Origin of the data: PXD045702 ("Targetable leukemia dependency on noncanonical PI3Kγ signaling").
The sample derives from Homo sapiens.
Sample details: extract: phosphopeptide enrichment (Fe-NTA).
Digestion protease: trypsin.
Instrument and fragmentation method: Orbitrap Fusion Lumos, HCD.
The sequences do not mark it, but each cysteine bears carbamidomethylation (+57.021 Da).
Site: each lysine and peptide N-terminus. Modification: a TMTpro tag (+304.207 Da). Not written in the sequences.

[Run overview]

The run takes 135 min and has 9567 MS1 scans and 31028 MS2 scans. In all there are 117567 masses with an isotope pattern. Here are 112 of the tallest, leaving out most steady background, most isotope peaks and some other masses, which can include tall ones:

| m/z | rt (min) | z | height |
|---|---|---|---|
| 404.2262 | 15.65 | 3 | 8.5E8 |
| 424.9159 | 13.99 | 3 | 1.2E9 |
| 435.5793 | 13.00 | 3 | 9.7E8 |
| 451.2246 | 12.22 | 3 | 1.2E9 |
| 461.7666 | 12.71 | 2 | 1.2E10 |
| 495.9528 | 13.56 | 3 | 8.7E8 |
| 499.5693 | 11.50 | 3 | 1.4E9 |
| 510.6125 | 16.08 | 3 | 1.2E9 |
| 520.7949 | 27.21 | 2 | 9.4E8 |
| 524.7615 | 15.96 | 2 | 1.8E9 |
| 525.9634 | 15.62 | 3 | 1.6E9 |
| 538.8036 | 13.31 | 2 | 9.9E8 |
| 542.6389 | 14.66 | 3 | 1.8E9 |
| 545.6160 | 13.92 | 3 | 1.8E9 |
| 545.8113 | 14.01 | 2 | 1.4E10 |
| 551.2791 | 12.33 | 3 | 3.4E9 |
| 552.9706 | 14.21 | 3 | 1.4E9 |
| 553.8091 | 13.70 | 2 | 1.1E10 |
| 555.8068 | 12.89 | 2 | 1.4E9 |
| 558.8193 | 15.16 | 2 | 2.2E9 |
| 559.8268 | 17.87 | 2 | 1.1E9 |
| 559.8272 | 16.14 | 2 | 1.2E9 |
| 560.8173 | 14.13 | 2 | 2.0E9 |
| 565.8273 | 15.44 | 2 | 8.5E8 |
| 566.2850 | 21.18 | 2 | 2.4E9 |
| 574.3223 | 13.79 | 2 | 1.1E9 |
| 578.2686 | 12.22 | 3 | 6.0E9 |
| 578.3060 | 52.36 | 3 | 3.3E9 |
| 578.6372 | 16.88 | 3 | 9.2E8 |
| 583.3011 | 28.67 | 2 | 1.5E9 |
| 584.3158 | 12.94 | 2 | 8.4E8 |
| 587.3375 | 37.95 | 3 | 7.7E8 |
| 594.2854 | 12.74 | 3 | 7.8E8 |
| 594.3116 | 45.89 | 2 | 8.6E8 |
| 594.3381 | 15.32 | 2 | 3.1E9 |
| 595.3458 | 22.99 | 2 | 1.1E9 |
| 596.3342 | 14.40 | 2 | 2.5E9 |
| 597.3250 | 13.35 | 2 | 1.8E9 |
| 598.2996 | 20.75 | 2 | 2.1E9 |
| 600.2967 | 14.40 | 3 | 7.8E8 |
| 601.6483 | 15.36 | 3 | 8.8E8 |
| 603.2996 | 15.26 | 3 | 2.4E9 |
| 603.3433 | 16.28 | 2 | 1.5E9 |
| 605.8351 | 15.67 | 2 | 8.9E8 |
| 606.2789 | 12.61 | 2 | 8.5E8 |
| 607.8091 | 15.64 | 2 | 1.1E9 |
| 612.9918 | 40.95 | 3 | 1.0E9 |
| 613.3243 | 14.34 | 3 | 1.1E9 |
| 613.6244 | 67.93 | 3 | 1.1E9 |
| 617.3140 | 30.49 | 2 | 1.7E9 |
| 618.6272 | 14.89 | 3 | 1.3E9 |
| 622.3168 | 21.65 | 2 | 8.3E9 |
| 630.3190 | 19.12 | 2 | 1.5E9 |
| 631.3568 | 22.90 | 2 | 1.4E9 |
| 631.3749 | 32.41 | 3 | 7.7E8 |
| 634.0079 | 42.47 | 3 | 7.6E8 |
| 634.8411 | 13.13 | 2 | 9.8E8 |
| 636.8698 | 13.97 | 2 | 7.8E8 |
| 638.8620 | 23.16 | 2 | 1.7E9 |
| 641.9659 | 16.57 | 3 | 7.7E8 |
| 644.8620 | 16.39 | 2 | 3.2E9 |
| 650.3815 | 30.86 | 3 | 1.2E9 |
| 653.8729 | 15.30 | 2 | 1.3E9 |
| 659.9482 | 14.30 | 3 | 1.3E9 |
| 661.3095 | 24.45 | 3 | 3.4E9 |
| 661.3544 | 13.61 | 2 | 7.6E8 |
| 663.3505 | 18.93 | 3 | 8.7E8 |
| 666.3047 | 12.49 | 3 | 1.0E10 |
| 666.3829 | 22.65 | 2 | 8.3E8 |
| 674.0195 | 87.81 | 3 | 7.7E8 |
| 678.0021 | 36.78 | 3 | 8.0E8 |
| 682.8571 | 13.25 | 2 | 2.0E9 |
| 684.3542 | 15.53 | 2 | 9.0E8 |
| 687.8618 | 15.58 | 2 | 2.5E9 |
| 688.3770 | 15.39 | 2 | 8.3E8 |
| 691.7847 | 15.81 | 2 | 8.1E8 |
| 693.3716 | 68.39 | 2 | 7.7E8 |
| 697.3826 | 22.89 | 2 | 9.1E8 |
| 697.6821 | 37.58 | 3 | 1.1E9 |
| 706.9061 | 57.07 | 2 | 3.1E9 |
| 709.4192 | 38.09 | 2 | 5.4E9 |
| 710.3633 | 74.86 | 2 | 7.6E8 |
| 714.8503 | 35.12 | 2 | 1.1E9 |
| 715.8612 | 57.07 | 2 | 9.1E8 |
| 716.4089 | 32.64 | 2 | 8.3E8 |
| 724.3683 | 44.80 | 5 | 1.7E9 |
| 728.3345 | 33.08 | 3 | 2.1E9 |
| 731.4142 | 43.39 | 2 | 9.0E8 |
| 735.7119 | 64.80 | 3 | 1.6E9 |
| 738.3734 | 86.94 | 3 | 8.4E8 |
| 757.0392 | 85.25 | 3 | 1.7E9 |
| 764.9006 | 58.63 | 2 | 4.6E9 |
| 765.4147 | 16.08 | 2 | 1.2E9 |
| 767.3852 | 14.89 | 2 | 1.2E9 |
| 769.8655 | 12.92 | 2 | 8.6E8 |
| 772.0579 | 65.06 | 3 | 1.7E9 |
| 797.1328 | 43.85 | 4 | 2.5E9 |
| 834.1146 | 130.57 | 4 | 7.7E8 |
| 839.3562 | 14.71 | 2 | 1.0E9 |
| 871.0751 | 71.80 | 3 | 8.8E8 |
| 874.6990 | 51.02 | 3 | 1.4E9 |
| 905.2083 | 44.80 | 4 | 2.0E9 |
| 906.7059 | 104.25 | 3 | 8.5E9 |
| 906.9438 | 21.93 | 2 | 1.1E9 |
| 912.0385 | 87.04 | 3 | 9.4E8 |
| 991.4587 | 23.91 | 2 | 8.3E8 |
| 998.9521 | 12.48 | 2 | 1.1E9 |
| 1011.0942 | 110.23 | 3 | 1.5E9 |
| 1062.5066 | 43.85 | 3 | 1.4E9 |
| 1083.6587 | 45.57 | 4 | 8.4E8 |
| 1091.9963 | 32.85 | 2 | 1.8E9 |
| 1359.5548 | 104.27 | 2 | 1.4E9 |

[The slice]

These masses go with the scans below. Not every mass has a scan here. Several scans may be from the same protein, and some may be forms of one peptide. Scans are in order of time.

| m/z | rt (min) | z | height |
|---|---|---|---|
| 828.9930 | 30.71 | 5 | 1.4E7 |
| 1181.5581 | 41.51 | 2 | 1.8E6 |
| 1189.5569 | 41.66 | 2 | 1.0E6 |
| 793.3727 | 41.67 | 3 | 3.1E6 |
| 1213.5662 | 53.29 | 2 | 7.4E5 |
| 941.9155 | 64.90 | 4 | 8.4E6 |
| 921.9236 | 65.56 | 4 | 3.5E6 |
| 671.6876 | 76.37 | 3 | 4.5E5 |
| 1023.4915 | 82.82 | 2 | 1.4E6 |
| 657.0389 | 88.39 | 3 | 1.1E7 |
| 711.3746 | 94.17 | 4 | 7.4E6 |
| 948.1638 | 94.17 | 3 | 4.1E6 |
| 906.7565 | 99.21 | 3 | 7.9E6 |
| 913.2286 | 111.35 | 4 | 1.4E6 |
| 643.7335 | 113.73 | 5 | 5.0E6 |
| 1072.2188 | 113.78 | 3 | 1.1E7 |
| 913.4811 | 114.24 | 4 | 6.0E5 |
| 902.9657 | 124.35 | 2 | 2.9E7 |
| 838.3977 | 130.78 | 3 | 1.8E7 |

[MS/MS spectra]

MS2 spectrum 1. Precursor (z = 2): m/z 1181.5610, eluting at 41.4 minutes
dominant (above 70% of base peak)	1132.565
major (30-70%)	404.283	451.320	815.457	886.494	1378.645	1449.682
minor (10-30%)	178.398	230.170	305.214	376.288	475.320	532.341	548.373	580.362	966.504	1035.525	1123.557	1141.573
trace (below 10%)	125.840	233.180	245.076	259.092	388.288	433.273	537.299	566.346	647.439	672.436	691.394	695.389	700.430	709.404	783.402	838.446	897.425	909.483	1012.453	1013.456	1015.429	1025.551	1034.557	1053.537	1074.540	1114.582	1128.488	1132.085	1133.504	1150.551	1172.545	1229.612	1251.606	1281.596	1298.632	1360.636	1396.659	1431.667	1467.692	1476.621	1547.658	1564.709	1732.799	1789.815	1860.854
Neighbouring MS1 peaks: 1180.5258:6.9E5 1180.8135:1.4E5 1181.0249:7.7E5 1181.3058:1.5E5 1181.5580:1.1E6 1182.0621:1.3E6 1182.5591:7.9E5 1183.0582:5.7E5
Candidate: VAGPADAPMDS[Phospho]GAEEEK
Confidence: 99%
Peak assignments: [(451.320, "y1"), (580.362, "y2"), (709.404, "y3"), (838.446, "y4"), (909.483, "y5"), (966.504, "y6"), (1133.504, "y7"), (1476.621, "y10"), (1547.658, "y11"), (404.283, "b1"), (475.320, "b2"), (532.341, "b3"), (700.430, "b5"), (815.457, "b6"), (886.494, "b7"), (1114.582, "b9"), (1229.612, "b10"), (691.394, "y3-H2O"), (1035.525, "y7-H3PO4"), (1150.551, "y8-H3PO4"), (1281.596, "y9-H3PO4"), (1378.645, "y10-H3PO4"), (1449.682, "y11-H3PO4"), (1564.709, "y12-H3PO4"), (1732.799, "y14-H3PO4"), (1789.815, "y15-H3PO4"), (1860.854, "y16-H3PO4"), (1298.632, "b11-H3PO4"), (376.288, "a1"), (672.436, "a5"), (1132.565, "precursor-H3PO4^2"), (1172.545, "precursor-H2O^2"), (259.092, "EE internal"), (305.214, "cleaved tag")]

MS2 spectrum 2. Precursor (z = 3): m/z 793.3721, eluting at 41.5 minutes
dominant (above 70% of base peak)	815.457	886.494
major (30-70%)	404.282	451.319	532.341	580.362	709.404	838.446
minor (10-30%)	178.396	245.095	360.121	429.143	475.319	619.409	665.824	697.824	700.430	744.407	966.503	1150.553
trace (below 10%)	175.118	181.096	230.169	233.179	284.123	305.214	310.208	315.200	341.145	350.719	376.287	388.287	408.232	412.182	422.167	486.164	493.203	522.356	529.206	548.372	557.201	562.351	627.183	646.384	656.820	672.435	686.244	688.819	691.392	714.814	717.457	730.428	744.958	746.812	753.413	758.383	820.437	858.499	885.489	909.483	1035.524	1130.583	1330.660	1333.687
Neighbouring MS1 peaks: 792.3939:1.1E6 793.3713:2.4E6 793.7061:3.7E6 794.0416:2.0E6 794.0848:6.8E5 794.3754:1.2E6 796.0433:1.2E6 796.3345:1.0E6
Against scan 1, this peptide measures about 15.99 Da heavier. Recurring here: that scan's b6, b7, y1, y2, y3, y4, y5 and y6. Shifted by that mass: that scan's b9 to 1130.583.
Candidate: VAGPADAPM[Oxidation]DS[Phospho]GAEEEK
Confidence: 99%
Peak assignments: [(451.319, "y1"), (580.362, "y2"), (709.404, "y3"), (838.446, "y4"), (909.483, "y5"), (966.503, "y6"), (746.812, "y10^2"), (404.282, "b1"), (475.319, "b2"), (532.341, "b3"), (700.430, "b5"), (815.457, "b6"), (886.494, "b7"), (1130.583, "b9"), (562.351, "y2-H2O"), (691.392, "y3-H2O"), (820.437, "y4-H2O"), (1035.524, "y7-H3PO4"), (1150.553, "y8-H3PO4"), (697.824, "y10-H3PO4^2"), (714.814, "y10-CH4SO^2"), (376.287, "a1"), (672.435, "a5"), (858.499, "a7"), (245.095, "PM[Oxidation] internal"), (284.123, "PAD internal"), (341.145, "GPAD internal"), (360.121, "PM[Oxidation]D internal"), (305.214, "cleaved tag")]

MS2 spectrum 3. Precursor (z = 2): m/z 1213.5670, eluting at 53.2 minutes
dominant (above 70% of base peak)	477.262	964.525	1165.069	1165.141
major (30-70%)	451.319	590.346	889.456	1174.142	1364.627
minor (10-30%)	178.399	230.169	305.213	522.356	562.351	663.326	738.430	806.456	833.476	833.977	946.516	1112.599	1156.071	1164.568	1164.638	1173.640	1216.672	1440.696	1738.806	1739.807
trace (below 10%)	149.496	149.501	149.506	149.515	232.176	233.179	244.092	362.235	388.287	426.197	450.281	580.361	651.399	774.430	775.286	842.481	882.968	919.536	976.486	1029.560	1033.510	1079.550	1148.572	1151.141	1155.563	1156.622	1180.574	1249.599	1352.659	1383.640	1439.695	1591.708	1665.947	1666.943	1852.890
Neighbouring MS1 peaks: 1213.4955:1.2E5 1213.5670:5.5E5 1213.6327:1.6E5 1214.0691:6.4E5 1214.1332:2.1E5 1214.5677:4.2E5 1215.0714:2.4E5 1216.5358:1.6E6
Candidate: GDLPSDSGFS[Phospho]DPESEAK
Confidence: 99%
Peak assignments: [(451.319, "y1"), (522.356, "y2"), (651.399, "y3"), (738.430, "y4"), (964.525, "y6"), (1079.550, "y7"), (362.235, "b1"), (477.262, "b2"), (590.346, "b3"), (774.430, "b5"), (889.456, "b6"), (976.486, "b7"), (1033.510, "b8"), (1180.574, "b9"), (946.516, "y6-H2O"), (1148.572, "y8-H3PO4"), (1352.659, "y10-H3PO4"), (1439.695, "y11-H3PO4"), (1738.806, "y14-H3PO4"), (1249.599, "b10-H3PO4"), (1364.627, "b11-H3PO4"), (562.351, "a3"), (1164.568, "precursor-H3PO4^2"), (305.213, "cleaved tag"), (1440.696, "y11-H3PO4 13C"), (1739.807, "y14-H3PO4 13C")]

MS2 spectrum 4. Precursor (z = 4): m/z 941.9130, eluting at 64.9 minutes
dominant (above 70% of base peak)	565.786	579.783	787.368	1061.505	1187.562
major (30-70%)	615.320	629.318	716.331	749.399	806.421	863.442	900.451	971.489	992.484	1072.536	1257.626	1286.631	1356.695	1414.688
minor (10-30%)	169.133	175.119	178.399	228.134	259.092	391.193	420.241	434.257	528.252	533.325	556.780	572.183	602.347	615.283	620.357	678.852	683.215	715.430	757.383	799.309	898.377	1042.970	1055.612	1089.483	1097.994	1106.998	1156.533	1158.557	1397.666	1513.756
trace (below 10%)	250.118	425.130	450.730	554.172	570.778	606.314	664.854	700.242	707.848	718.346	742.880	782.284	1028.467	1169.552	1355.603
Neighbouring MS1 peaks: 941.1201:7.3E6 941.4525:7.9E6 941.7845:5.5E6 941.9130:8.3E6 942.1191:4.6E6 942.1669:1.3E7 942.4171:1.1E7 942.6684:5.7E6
Candidate: DISEGGES[Phospho]PVVQS[Phospho]DEEEVQVDTALATSHTDR
Confidence: 99%
Peak assignments: [(175.119, "y1"), (391.193, "y3"), (528.252, "y4"), (615.283, "y5"), (716.331, "y6"), (787.368, "y7"), (900.451, "y8"), (450.730, "y8^2"), (971.489, "y9"), (1072.536, "y10"), (1187.562, "y11"), (1286.631, "y12"), (1414.688, "y13"), (707.848, "y13^2"), (1513.756, "y14"), (757.383, "y14^2"), (420.241, "b1"), (533.325, "b2"), (620.357, "b3"), (749.399, "b4"), (806.421, "b5"), (863.442, "b6"), (992.484, "b7"), (1355.603, "b10"), (1169.552, "y11-H2O"), (1397.666, "y13-NH3"), (1042.970, "y19-H3PO4^2"), (1106.998, "y20-H3PO4^2"), (1156.533, "y21-H3PO4^2"), (602.347, "b3-H2O"), (1061.505, "b8-H3PO4"), (1158.557, "b9-H3PO4"), (1257.626, "b10-H3PO4"), (1356.695, "b11-H3PO4"), (228.134, "VQ internal"), (259.092, "EE internal")]

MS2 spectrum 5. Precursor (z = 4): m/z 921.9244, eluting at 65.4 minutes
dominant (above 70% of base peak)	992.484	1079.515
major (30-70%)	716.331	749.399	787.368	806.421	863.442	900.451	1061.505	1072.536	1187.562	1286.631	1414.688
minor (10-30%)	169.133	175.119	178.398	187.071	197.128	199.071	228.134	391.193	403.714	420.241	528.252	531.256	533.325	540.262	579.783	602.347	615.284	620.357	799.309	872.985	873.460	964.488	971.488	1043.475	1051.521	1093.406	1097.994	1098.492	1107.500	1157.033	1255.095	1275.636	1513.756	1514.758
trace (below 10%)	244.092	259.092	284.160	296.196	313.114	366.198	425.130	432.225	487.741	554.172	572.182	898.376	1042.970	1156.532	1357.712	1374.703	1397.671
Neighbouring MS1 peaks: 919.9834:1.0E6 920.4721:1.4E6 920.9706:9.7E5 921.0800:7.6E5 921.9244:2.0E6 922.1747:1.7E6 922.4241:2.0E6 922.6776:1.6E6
Relative to scan 4, this peptide measures about 79.95 Da lighter. Recurring here: scan 4's y7, y8, y9, y10, y11, y12, y13 and y14. Shifted by that mass: that scan's b10 to 1275.636.
Candidate: DISEGGESPVVQS[Phospho]DEEEVQVDTALATSHTDR
Confidence: 99%
Peak assignments: [(175.119, "y1"), (391.193, "y3"), (528.252, "y4"), (615.284, "y5"), (716.331, "y6"), (787.368, "y7"), (900.451, "y8"), (971.488, "y9"), (1072.536, "y10"), (1187.562, "y11"), (1286.631, "y12"), (1414.688, "y13"), (1513.756, "y14"), (420.241, "b1"), (533.325, "b2"), (620.357, "b3"), (749.399, "b4"), (806.421, "b5"), (863.442, "b6"), (992.484, "b7"), (1079.515, "b8"), (1275.636, "b10"), (1374.703, "b11"), (1397.671, "y13-NH3"), (1042.970, "y19-H3PO4^2"), (1156.532, "y21-H3PO4^2"), (602.347, "b3-H2O"), (1061.505, "b8-H2O"), (964.488, "a7"), (1051.521, "a8"), (169.133, "PV-CO internal"), (187.071, "EG internal"), (197.128, "PV internal"), (228.134, "VQ internal"), (244.092, "EGG internal"), (259.092, "EE internal"), (284.160, "SPV internal"), (296.196, "PVV internal"), (1043.475, "y19-H3PO4^2 13C"), (1157.033, "y21-H3PO4^2 13C"), (1514.758, "y14 13C")]

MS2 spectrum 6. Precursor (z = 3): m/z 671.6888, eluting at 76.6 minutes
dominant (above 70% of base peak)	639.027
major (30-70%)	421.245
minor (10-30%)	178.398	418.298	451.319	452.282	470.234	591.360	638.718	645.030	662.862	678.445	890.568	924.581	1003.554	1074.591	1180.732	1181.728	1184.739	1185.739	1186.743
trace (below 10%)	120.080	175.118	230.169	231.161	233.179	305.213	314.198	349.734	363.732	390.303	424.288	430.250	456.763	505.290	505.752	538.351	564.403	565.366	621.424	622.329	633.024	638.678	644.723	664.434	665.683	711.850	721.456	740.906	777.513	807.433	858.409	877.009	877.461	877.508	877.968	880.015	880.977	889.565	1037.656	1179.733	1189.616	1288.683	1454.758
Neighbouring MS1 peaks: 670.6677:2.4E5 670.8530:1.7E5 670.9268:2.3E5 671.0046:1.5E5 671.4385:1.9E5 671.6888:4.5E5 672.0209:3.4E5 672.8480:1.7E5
Candidate: RPS[Phospho]VDAPVTDVGFLR
Confidence: 99%
Peak assignments: [(175.118, "y1"), (591.360, "y5"), (807.433, "y7"), (1003.554, "y9"), (1074.591, "y10"), (1189.616, "y11"), (1288.683, "y12"), (231.161, "b1^2"), (470.234, "b5^2"), (505.752, "b6^2"), (711.850, "b10^2"), (1454.758, "y14-H3PO4"), (314.198, "b3-H3PO4^2"), (363.732, "b4-H3PO4^2"), (421.245, "b5-H3PO4^2"), (456.763, "b6-H3PO4^2"), (505.290, "b7-H3PO4^2"), (662.862, "b10-H3PO4^2"), (740.906, "b12-H3PO4^2"), (639.027, "precursor-H3PO4^3"), (665.683, "precursor-H2O^3"), (120.080, "imm(F)"), (305.213, "cleaved tag")]

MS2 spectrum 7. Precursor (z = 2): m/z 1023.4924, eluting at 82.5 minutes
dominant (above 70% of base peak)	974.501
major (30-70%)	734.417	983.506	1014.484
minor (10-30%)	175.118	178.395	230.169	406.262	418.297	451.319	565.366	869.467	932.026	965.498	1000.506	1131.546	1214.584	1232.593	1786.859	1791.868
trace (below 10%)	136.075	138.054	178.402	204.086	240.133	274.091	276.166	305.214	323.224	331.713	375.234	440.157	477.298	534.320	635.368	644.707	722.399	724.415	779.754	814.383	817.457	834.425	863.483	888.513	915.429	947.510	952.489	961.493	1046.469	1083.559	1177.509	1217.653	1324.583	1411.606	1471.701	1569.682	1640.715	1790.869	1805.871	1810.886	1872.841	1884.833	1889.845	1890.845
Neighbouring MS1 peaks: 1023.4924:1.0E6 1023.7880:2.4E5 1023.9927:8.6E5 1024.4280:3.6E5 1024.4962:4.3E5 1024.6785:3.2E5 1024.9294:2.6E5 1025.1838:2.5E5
Candidate: TAGTSFMMTPY[Phospho]VVTR
Confidence: 90%
Close rivals: TAGTSFMMT[Phospho]PYVVTR, probability 5%
Peak assignments, taking the likeliest candidate: [(175.118, "y1"), (276.166, "y2"), (375.234, "y3"), (814.383, "y6"), (915.429, "y7"), (1046.469, "y8"), (1177.509, "y9"), (1324.583, "y10"), (1411.606, "y11"), (1569.682, "y13"), (1640.715, "y14"), (406.262, "b1"), (477.298, "b2"), (534.320, "b3"), (635.368, "b4"), (722.399, "b5"), (869.467, "b6"), (1000.506, "b7"), (1131.546, "b8"), (1232.593, "b9"), (1214.584, "b9-H2O"), (974.501, "precursor-H3PO4^2"), (1014.484, "precursor-H2O^2"), (440.157, "PY[Phospho]V internal"), (136.075, "imm(Y)"), (305.214, "cleaved tag")]

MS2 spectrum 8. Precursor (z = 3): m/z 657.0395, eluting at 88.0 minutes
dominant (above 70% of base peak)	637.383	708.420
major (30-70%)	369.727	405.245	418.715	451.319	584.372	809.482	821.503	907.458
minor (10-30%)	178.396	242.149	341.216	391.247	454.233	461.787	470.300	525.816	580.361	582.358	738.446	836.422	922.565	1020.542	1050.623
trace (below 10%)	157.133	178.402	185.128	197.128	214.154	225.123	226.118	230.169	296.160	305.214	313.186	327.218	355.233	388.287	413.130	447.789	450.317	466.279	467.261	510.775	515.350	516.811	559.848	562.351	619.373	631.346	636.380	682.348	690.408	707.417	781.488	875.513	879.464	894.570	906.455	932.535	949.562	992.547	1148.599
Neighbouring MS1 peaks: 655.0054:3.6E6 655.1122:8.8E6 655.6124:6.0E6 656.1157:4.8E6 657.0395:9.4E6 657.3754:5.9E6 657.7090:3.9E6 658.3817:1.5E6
Candidate: PLS[Phospho]PGALQLAGEK
Confidence: 99%
Peak assignments: [(451.319, "y1"), (580.361, "y2"), (637.383, "y3"), (708.420, "y4"), (821.503, "y5"), (949.562, "y6"), (515.350, "b2"), (682.348, "b3"), (836.422, "b5"), (907.458, "b6"), (1020.542, "b7"), (1148.599, "b8"), (562.351, "y2-H2O"), (619.373, "y3-H2O"), (690.408, "y4-H2O"), (932.535, "y6-NH3"), (466.279, "y6-H2O^2"), (584.372, "b3-H3PO4"), (738.446, "b5-H3PO4"), (809.482, "b6-H3PO4"), (922.565, "b7-H3PO4"), (1050.623, "b8-H3PO4"), (879.464, "a6"), (992.547, "a7"), (157.133, "AL-CO internal"), (185.128, "AL internal"), (214.154, "LQ-CO internal"), (226.118, "PGA internal"), (242.149, "LQ internal"), (313.186, "ALQ internal"), (355.233, "LQL internal"), (467.261, "PGALQ internal"), (305.214, "cleaved tag")]

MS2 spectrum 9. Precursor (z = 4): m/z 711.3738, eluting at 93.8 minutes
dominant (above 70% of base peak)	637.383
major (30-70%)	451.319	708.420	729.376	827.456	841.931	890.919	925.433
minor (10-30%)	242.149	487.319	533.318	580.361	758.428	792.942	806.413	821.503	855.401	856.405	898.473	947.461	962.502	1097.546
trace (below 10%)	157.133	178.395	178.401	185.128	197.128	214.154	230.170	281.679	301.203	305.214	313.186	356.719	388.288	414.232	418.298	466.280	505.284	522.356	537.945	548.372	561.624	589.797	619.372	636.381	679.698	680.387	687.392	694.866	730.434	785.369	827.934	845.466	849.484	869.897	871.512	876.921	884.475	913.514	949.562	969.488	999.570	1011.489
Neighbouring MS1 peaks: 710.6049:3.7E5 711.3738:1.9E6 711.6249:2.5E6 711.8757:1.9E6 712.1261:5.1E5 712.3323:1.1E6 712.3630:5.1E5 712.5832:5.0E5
Against scan 8, the neutral mass is about 873.37 Da heavier. Shared peaks include that scan's y1, y2, y3, y4, y5 and y6.
Candidate: LS[Phospho]PQDPRPLS[Phospho]PGALQLAGEK
Confidence: 99%
Peak assignments: [(451.319, "y1"), (580.361, "y2"), (637.383, "y3"), (708.420, "y4"), (821.503, "y5"), (949.562, "y6"), (418.298, "b1"), (925.433, "b5"), (589.797, "b7^2"), (694.866, "b9^2"), (855.401, "b12^2"), (890.919, "b13^2"), (947.461, "b14^2"), (1011.489, "b15^2"), (281.679, "y2-H2O^2"), (619.372, "y3-H2O"), (466.280, "y6-H2O^2"), (487.319, "b2-H3PO4"), (827.456, "b5-H3PO4"), (729.376, "b10-H3PO4^2"), (806.413, "b12-H3PO4^2"), (841.931, "b13-H3PO4^2"), (898.473, "b14-H3PO4^2"), (962.502, "b15-H3PO4^2"), (157.133, "AL-CO internal"), (185.128, "AL internal"), (214.154, "LQ-CO internal"), (242.149, "LQ internal"), (313.186, "ALQ internal"), (305.214, "cleaved tag")]

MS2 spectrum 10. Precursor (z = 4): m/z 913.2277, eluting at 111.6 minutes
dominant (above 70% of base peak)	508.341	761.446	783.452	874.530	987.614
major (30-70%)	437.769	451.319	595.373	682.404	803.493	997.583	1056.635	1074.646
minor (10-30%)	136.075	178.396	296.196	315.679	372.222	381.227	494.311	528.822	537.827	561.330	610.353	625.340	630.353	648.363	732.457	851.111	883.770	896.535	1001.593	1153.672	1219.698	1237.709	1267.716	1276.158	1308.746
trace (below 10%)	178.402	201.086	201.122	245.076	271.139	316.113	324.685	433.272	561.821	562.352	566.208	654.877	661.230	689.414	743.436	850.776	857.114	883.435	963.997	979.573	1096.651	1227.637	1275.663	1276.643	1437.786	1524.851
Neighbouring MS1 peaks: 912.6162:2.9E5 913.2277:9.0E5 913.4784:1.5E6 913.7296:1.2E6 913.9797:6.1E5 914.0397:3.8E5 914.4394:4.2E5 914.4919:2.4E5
Candidate: QQSLILSYAEDETDVEGTVNGVTLTSSGK
Confidence: 99%
Peak assignments: [(451.319, "y1"), (508.341, "y2"), (595.373, "y3"), (682.404, "y4"), (783.452, "y5"), (896.535, "y6"), (997.583, "y7"), (1096.651, "y8"), (1153.672, "y9"), (1267.716, "y10"), (1524.851, "y13"), (433.272, "b1"), (561.330, "b2"), (648.363, "b3"), (761.446, "b4"), (874.530, "b5"), (987.614, "b6"), (1074.646, "b7"), (1237.709, "b8"), (1308.746, "b9"), (1437.786, "b10"), (979.573, "y7-H2O"), (630.353, "b3-H2O"), (743.436, "b4-H2O"), (1056.635, "b7-H2O"), (1219.698, "b8-H2O"), (201.086, "AE internal"), (201.122, "SL internal"), (245.076, "ED internal"), (271.139, "VNG internal"), (316.113, "AED internal"), (136.075, "imm(Y)")]

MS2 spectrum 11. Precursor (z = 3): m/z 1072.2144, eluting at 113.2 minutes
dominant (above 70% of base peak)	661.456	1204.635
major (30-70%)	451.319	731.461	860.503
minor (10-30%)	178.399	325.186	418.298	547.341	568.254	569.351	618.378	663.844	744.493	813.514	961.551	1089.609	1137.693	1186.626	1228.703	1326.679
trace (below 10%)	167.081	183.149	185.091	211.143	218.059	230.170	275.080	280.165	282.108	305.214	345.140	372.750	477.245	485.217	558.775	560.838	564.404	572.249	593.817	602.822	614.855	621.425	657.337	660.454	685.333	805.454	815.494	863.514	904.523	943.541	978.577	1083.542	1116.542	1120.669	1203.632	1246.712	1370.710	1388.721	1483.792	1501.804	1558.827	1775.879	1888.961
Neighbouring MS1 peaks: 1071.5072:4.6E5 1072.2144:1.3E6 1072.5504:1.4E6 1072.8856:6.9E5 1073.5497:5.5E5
Candidate: LEAIETQDPSLGCGLPLNCT[Phospho]PIK
Confidence: 99%
Peak assignments: [(451.319, "y1"), (564.404, "y2"), (661.456, "y3"), (1116.542, "y6"), (558.775, "y6^2"), (1326.679, "y8"), (663.844, "y8^2"), (418.298, "b1"), (547.341, "b2"), (618.378, "b3"), (731.461, "b4"), (860.503, "b5"), (961.551, "b6"), (1089.609, "b7"), (1204.635, "b8"), (1388.721, "b10"), (1501.804, "b11"), (1558.827, "b12"), (1775.879, "b14"), (1888.961, "b15"), (744.493, "y4-H3PO4"), (372.750, "y4-H3PO4^2"), (904.523, "y5-H3PO4"), (1228.703, "y8-H3PO4"), (614.855, "y8-H3PO4^2"), (943.541, "b6-H2O"), (1186.626, "b8-H2O"), (1370.710, "b10-H2O"), (1483.792, "b11-H2O"), (167.081, "PS-H2O internal"), (183.149, "LP-CO internal"), (185.091, "PS internal"), (211.143, "LP internal"), (218.059, "GC internal"), (275.080, "NC internal"), (325.186, "PLN internal"), (345.140, "TQD internal"), (485.217, "PLNC internal"), (572.249, "PSLGCG internal"), (305.214, "cleaved tag")]

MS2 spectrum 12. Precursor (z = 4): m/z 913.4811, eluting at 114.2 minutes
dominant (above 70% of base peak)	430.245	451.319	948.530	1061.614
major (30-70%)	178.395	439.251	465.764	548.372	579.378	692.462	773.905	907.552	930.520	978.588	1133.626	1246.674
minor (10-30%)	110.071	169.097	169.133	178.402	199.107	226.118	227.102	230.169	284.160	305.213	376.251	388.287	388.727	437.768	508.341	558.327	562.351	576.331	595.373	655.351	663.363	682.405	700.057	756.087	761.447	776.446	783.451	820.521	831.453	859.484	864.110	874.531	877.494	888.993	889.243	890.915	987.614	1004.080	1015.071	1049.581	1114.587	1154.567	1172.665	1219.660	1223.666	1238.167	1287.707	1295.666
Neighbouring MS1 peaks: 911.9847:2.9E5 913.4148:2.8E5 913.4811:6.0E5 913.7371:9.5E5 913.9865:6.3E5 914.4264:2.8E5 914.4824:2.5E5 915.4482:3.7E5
Candidate: QQSLILSYAEDETDVEGTVNGVTLTSSGK at M+1
Confidence: 85%
Close rivals: QQSLILSYAEDETDVEGTVN[Deamidated]GVTLTSSGK, probability 5%
Peak assignments, taking the likeliest candidate: [(451.319, "y1"), (508.341, "y2"), (595.373, "y3"), (682.405, "y4"), (783.451, "y5"), (761.447, "b4"), (874.531, "b5"), (987.614, "b6"), (305.213, "cleaved tag")]

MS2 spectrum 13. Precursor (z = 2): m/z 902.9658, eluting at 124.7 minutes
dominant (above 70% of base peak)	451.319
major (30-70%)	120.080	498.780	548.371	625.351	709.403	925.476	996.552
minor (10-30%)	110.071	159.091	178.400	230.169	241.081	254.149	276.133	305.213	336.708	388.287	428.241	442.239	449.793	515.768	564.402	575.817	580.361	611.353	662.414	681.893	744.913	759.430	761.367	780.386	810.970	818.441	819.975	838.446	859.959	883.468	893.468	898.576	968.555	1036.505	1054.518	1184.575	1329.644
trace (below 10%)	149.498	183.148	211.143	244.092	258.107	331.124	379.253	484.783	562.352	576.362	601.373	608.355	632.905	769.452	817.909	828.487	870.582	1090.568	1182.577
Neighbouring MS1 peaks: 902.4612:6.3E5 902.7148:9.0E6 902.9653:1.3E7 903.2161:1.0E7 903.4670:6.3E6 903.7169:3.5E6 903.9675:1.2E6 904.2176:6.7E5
Candidate: unassigned

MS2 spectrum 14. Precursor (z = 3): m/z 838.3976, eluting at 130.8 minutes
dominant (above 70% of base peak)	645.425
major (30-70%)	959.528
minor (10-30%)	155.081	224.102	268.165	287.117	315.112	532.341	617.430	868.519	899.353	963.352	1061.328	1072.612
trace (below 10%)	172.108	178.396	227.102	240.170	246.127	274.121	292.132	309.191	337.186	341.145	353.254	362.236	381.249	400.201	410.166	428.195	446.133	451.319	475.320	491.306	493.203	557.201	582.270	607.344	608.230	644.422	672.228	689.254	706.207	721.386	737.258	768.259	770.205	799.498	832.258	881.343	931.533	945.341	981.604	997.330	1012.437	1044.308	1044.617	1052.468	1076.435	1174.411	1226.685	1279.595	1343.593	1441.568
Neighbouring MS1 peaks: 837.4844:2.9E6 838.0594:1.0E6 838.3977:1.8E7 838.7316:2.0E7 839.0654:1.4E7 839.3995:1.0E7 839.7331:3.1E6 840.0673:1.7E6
Candidate: GLGLPGCIPGLLPENS[Phospho]M[Oxidation]DCI
Confidence: 99%
Peak assignments: [(292.132, "y2"), (1061.328, "y8"), (1174.411, "y9"), (1441.568, "y12"), (362.236, "b1"), (475.320, "b2"), (532.341, "b3"), (645.425, "b4"), (799.498, "b6"), (959.528, "b7"), (1072.612, "b8"), (1226.685, "b10"), (274.121, "y2-H2O"), (737.258, "y6-H3PO4"), (963.352, "y8-H3PO4"), (997.330, "y8-CH4SO"), (1044.308, "y8-NH3"), (1076.435, "y9-H3PO4"), (1343.593, "y12-H3PO4"), (617.430, "a4"), (931.533, "a7"), (1044.617, "a8"), (155.081, "PG internal"), (227.102, "PE internal"), (268.165, "GLP internal"), (315.112, "PGC internal"), (341.145, "PEN internal"), (381.249, "LGLP internal"), (428.195, "LPGC internal"), (582.270, "PGCIPG internal"), (607.344, "PGLLPE internal"), (770.205, "PENS[Phospho]M[Oxidation]D internal")]

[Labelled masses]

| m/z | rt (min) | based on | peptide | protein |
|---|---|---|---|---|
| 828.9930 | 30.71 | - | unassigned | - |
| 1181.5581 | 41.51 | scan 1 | VAGPADAPMDS[Phospho]GAEEEK | DOT1L |
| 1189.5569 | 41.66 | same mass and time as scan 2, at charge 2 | VAGPADAPM[Oxidation]DS[Phospho]GAEEEK | DOT1L |
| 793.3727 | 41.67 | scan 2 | VAGPADAPM[Oxidation]DS[Phospho]GAEEEK | DOT1L |
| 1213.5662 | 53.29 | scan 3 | GDLPSDSGFS[Phospho]DPESEAK | DOT1L |
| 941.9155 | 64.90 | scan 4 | DISEGGES[Phospho]PVVQS[Phospho]DEEEVQVDTALATSHTDR | DTNBP1 |
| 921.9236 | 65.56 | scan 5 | DISEGGESPVVQS[Phospho]DEEEVQVDTALATSHTDR | DTNBP1 |
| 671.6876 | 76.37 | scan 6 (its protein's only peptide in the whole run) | RPS[Phospho]VDAPVTDVGFLR | BEGAIN (rests on one peptide) |
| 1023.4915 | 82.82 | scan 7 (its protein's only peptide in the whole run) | TAGTSFMMTPY[Phospho]VVTR (site uncertain) | MAPK8 (or a close relative) (rests on one peptide) |
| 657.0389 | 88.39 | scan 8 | PLS[Phospho]PGALQLAGEK | DOT1L |
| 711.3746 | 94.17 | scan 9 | LS[Phospho]PQDPRPLS[Phospho]PGALQLAGEK | DOT1L |
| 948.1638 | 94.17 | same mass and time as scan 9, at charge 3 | LS[Phospho]PQDPRPLS[Phospho]PGALQLAGEK | DOT1L |
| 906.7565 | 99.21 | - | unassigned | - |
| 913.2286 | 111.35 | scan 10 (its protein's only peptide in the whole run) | QQSLILSYAEDETDVEGTVNGVTLTSSGK | DNAJA3 (or a close relative) (rests on one peptide) |
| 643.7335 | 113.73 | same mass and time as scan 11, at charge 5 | LEAIETQDPSLGCGLPLNCT[Phospho]PIK | ASF1B |
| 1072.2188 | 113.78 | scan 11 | LEAIETQDPSLGCGLPLNCT[Phospho]PIK | ASF1B |
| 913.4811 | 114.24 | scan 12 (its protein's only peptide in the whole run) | QQSLILSYAEDETDVEGTVNGVTLTSSGK at M+1 | DNAJA3 (or a close relative) (rests on one peptide) |
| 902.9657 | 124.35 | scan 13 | unassigned | - |
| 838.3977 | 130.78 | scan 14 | GLGLPGCIPGLLPENS[Phospho]M[Oxidation]DCI | ASF1B |

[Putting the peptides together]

- Scans 1, 2, 3, 8 and 9: 4 peptides of Histone-lysine N-methyltransferase, H3 lysine-79 specific (DOT1L, Q8TEK3). These scans cover residues 364-380, 825-844 and 1026-1042 of its 1537 residues.
- Scans 11 and 14: 2 peptides of Histone chaperone ASF1B (ASF1B, Q9NVP2). These scans cover residues 160-202 of its 202 residues.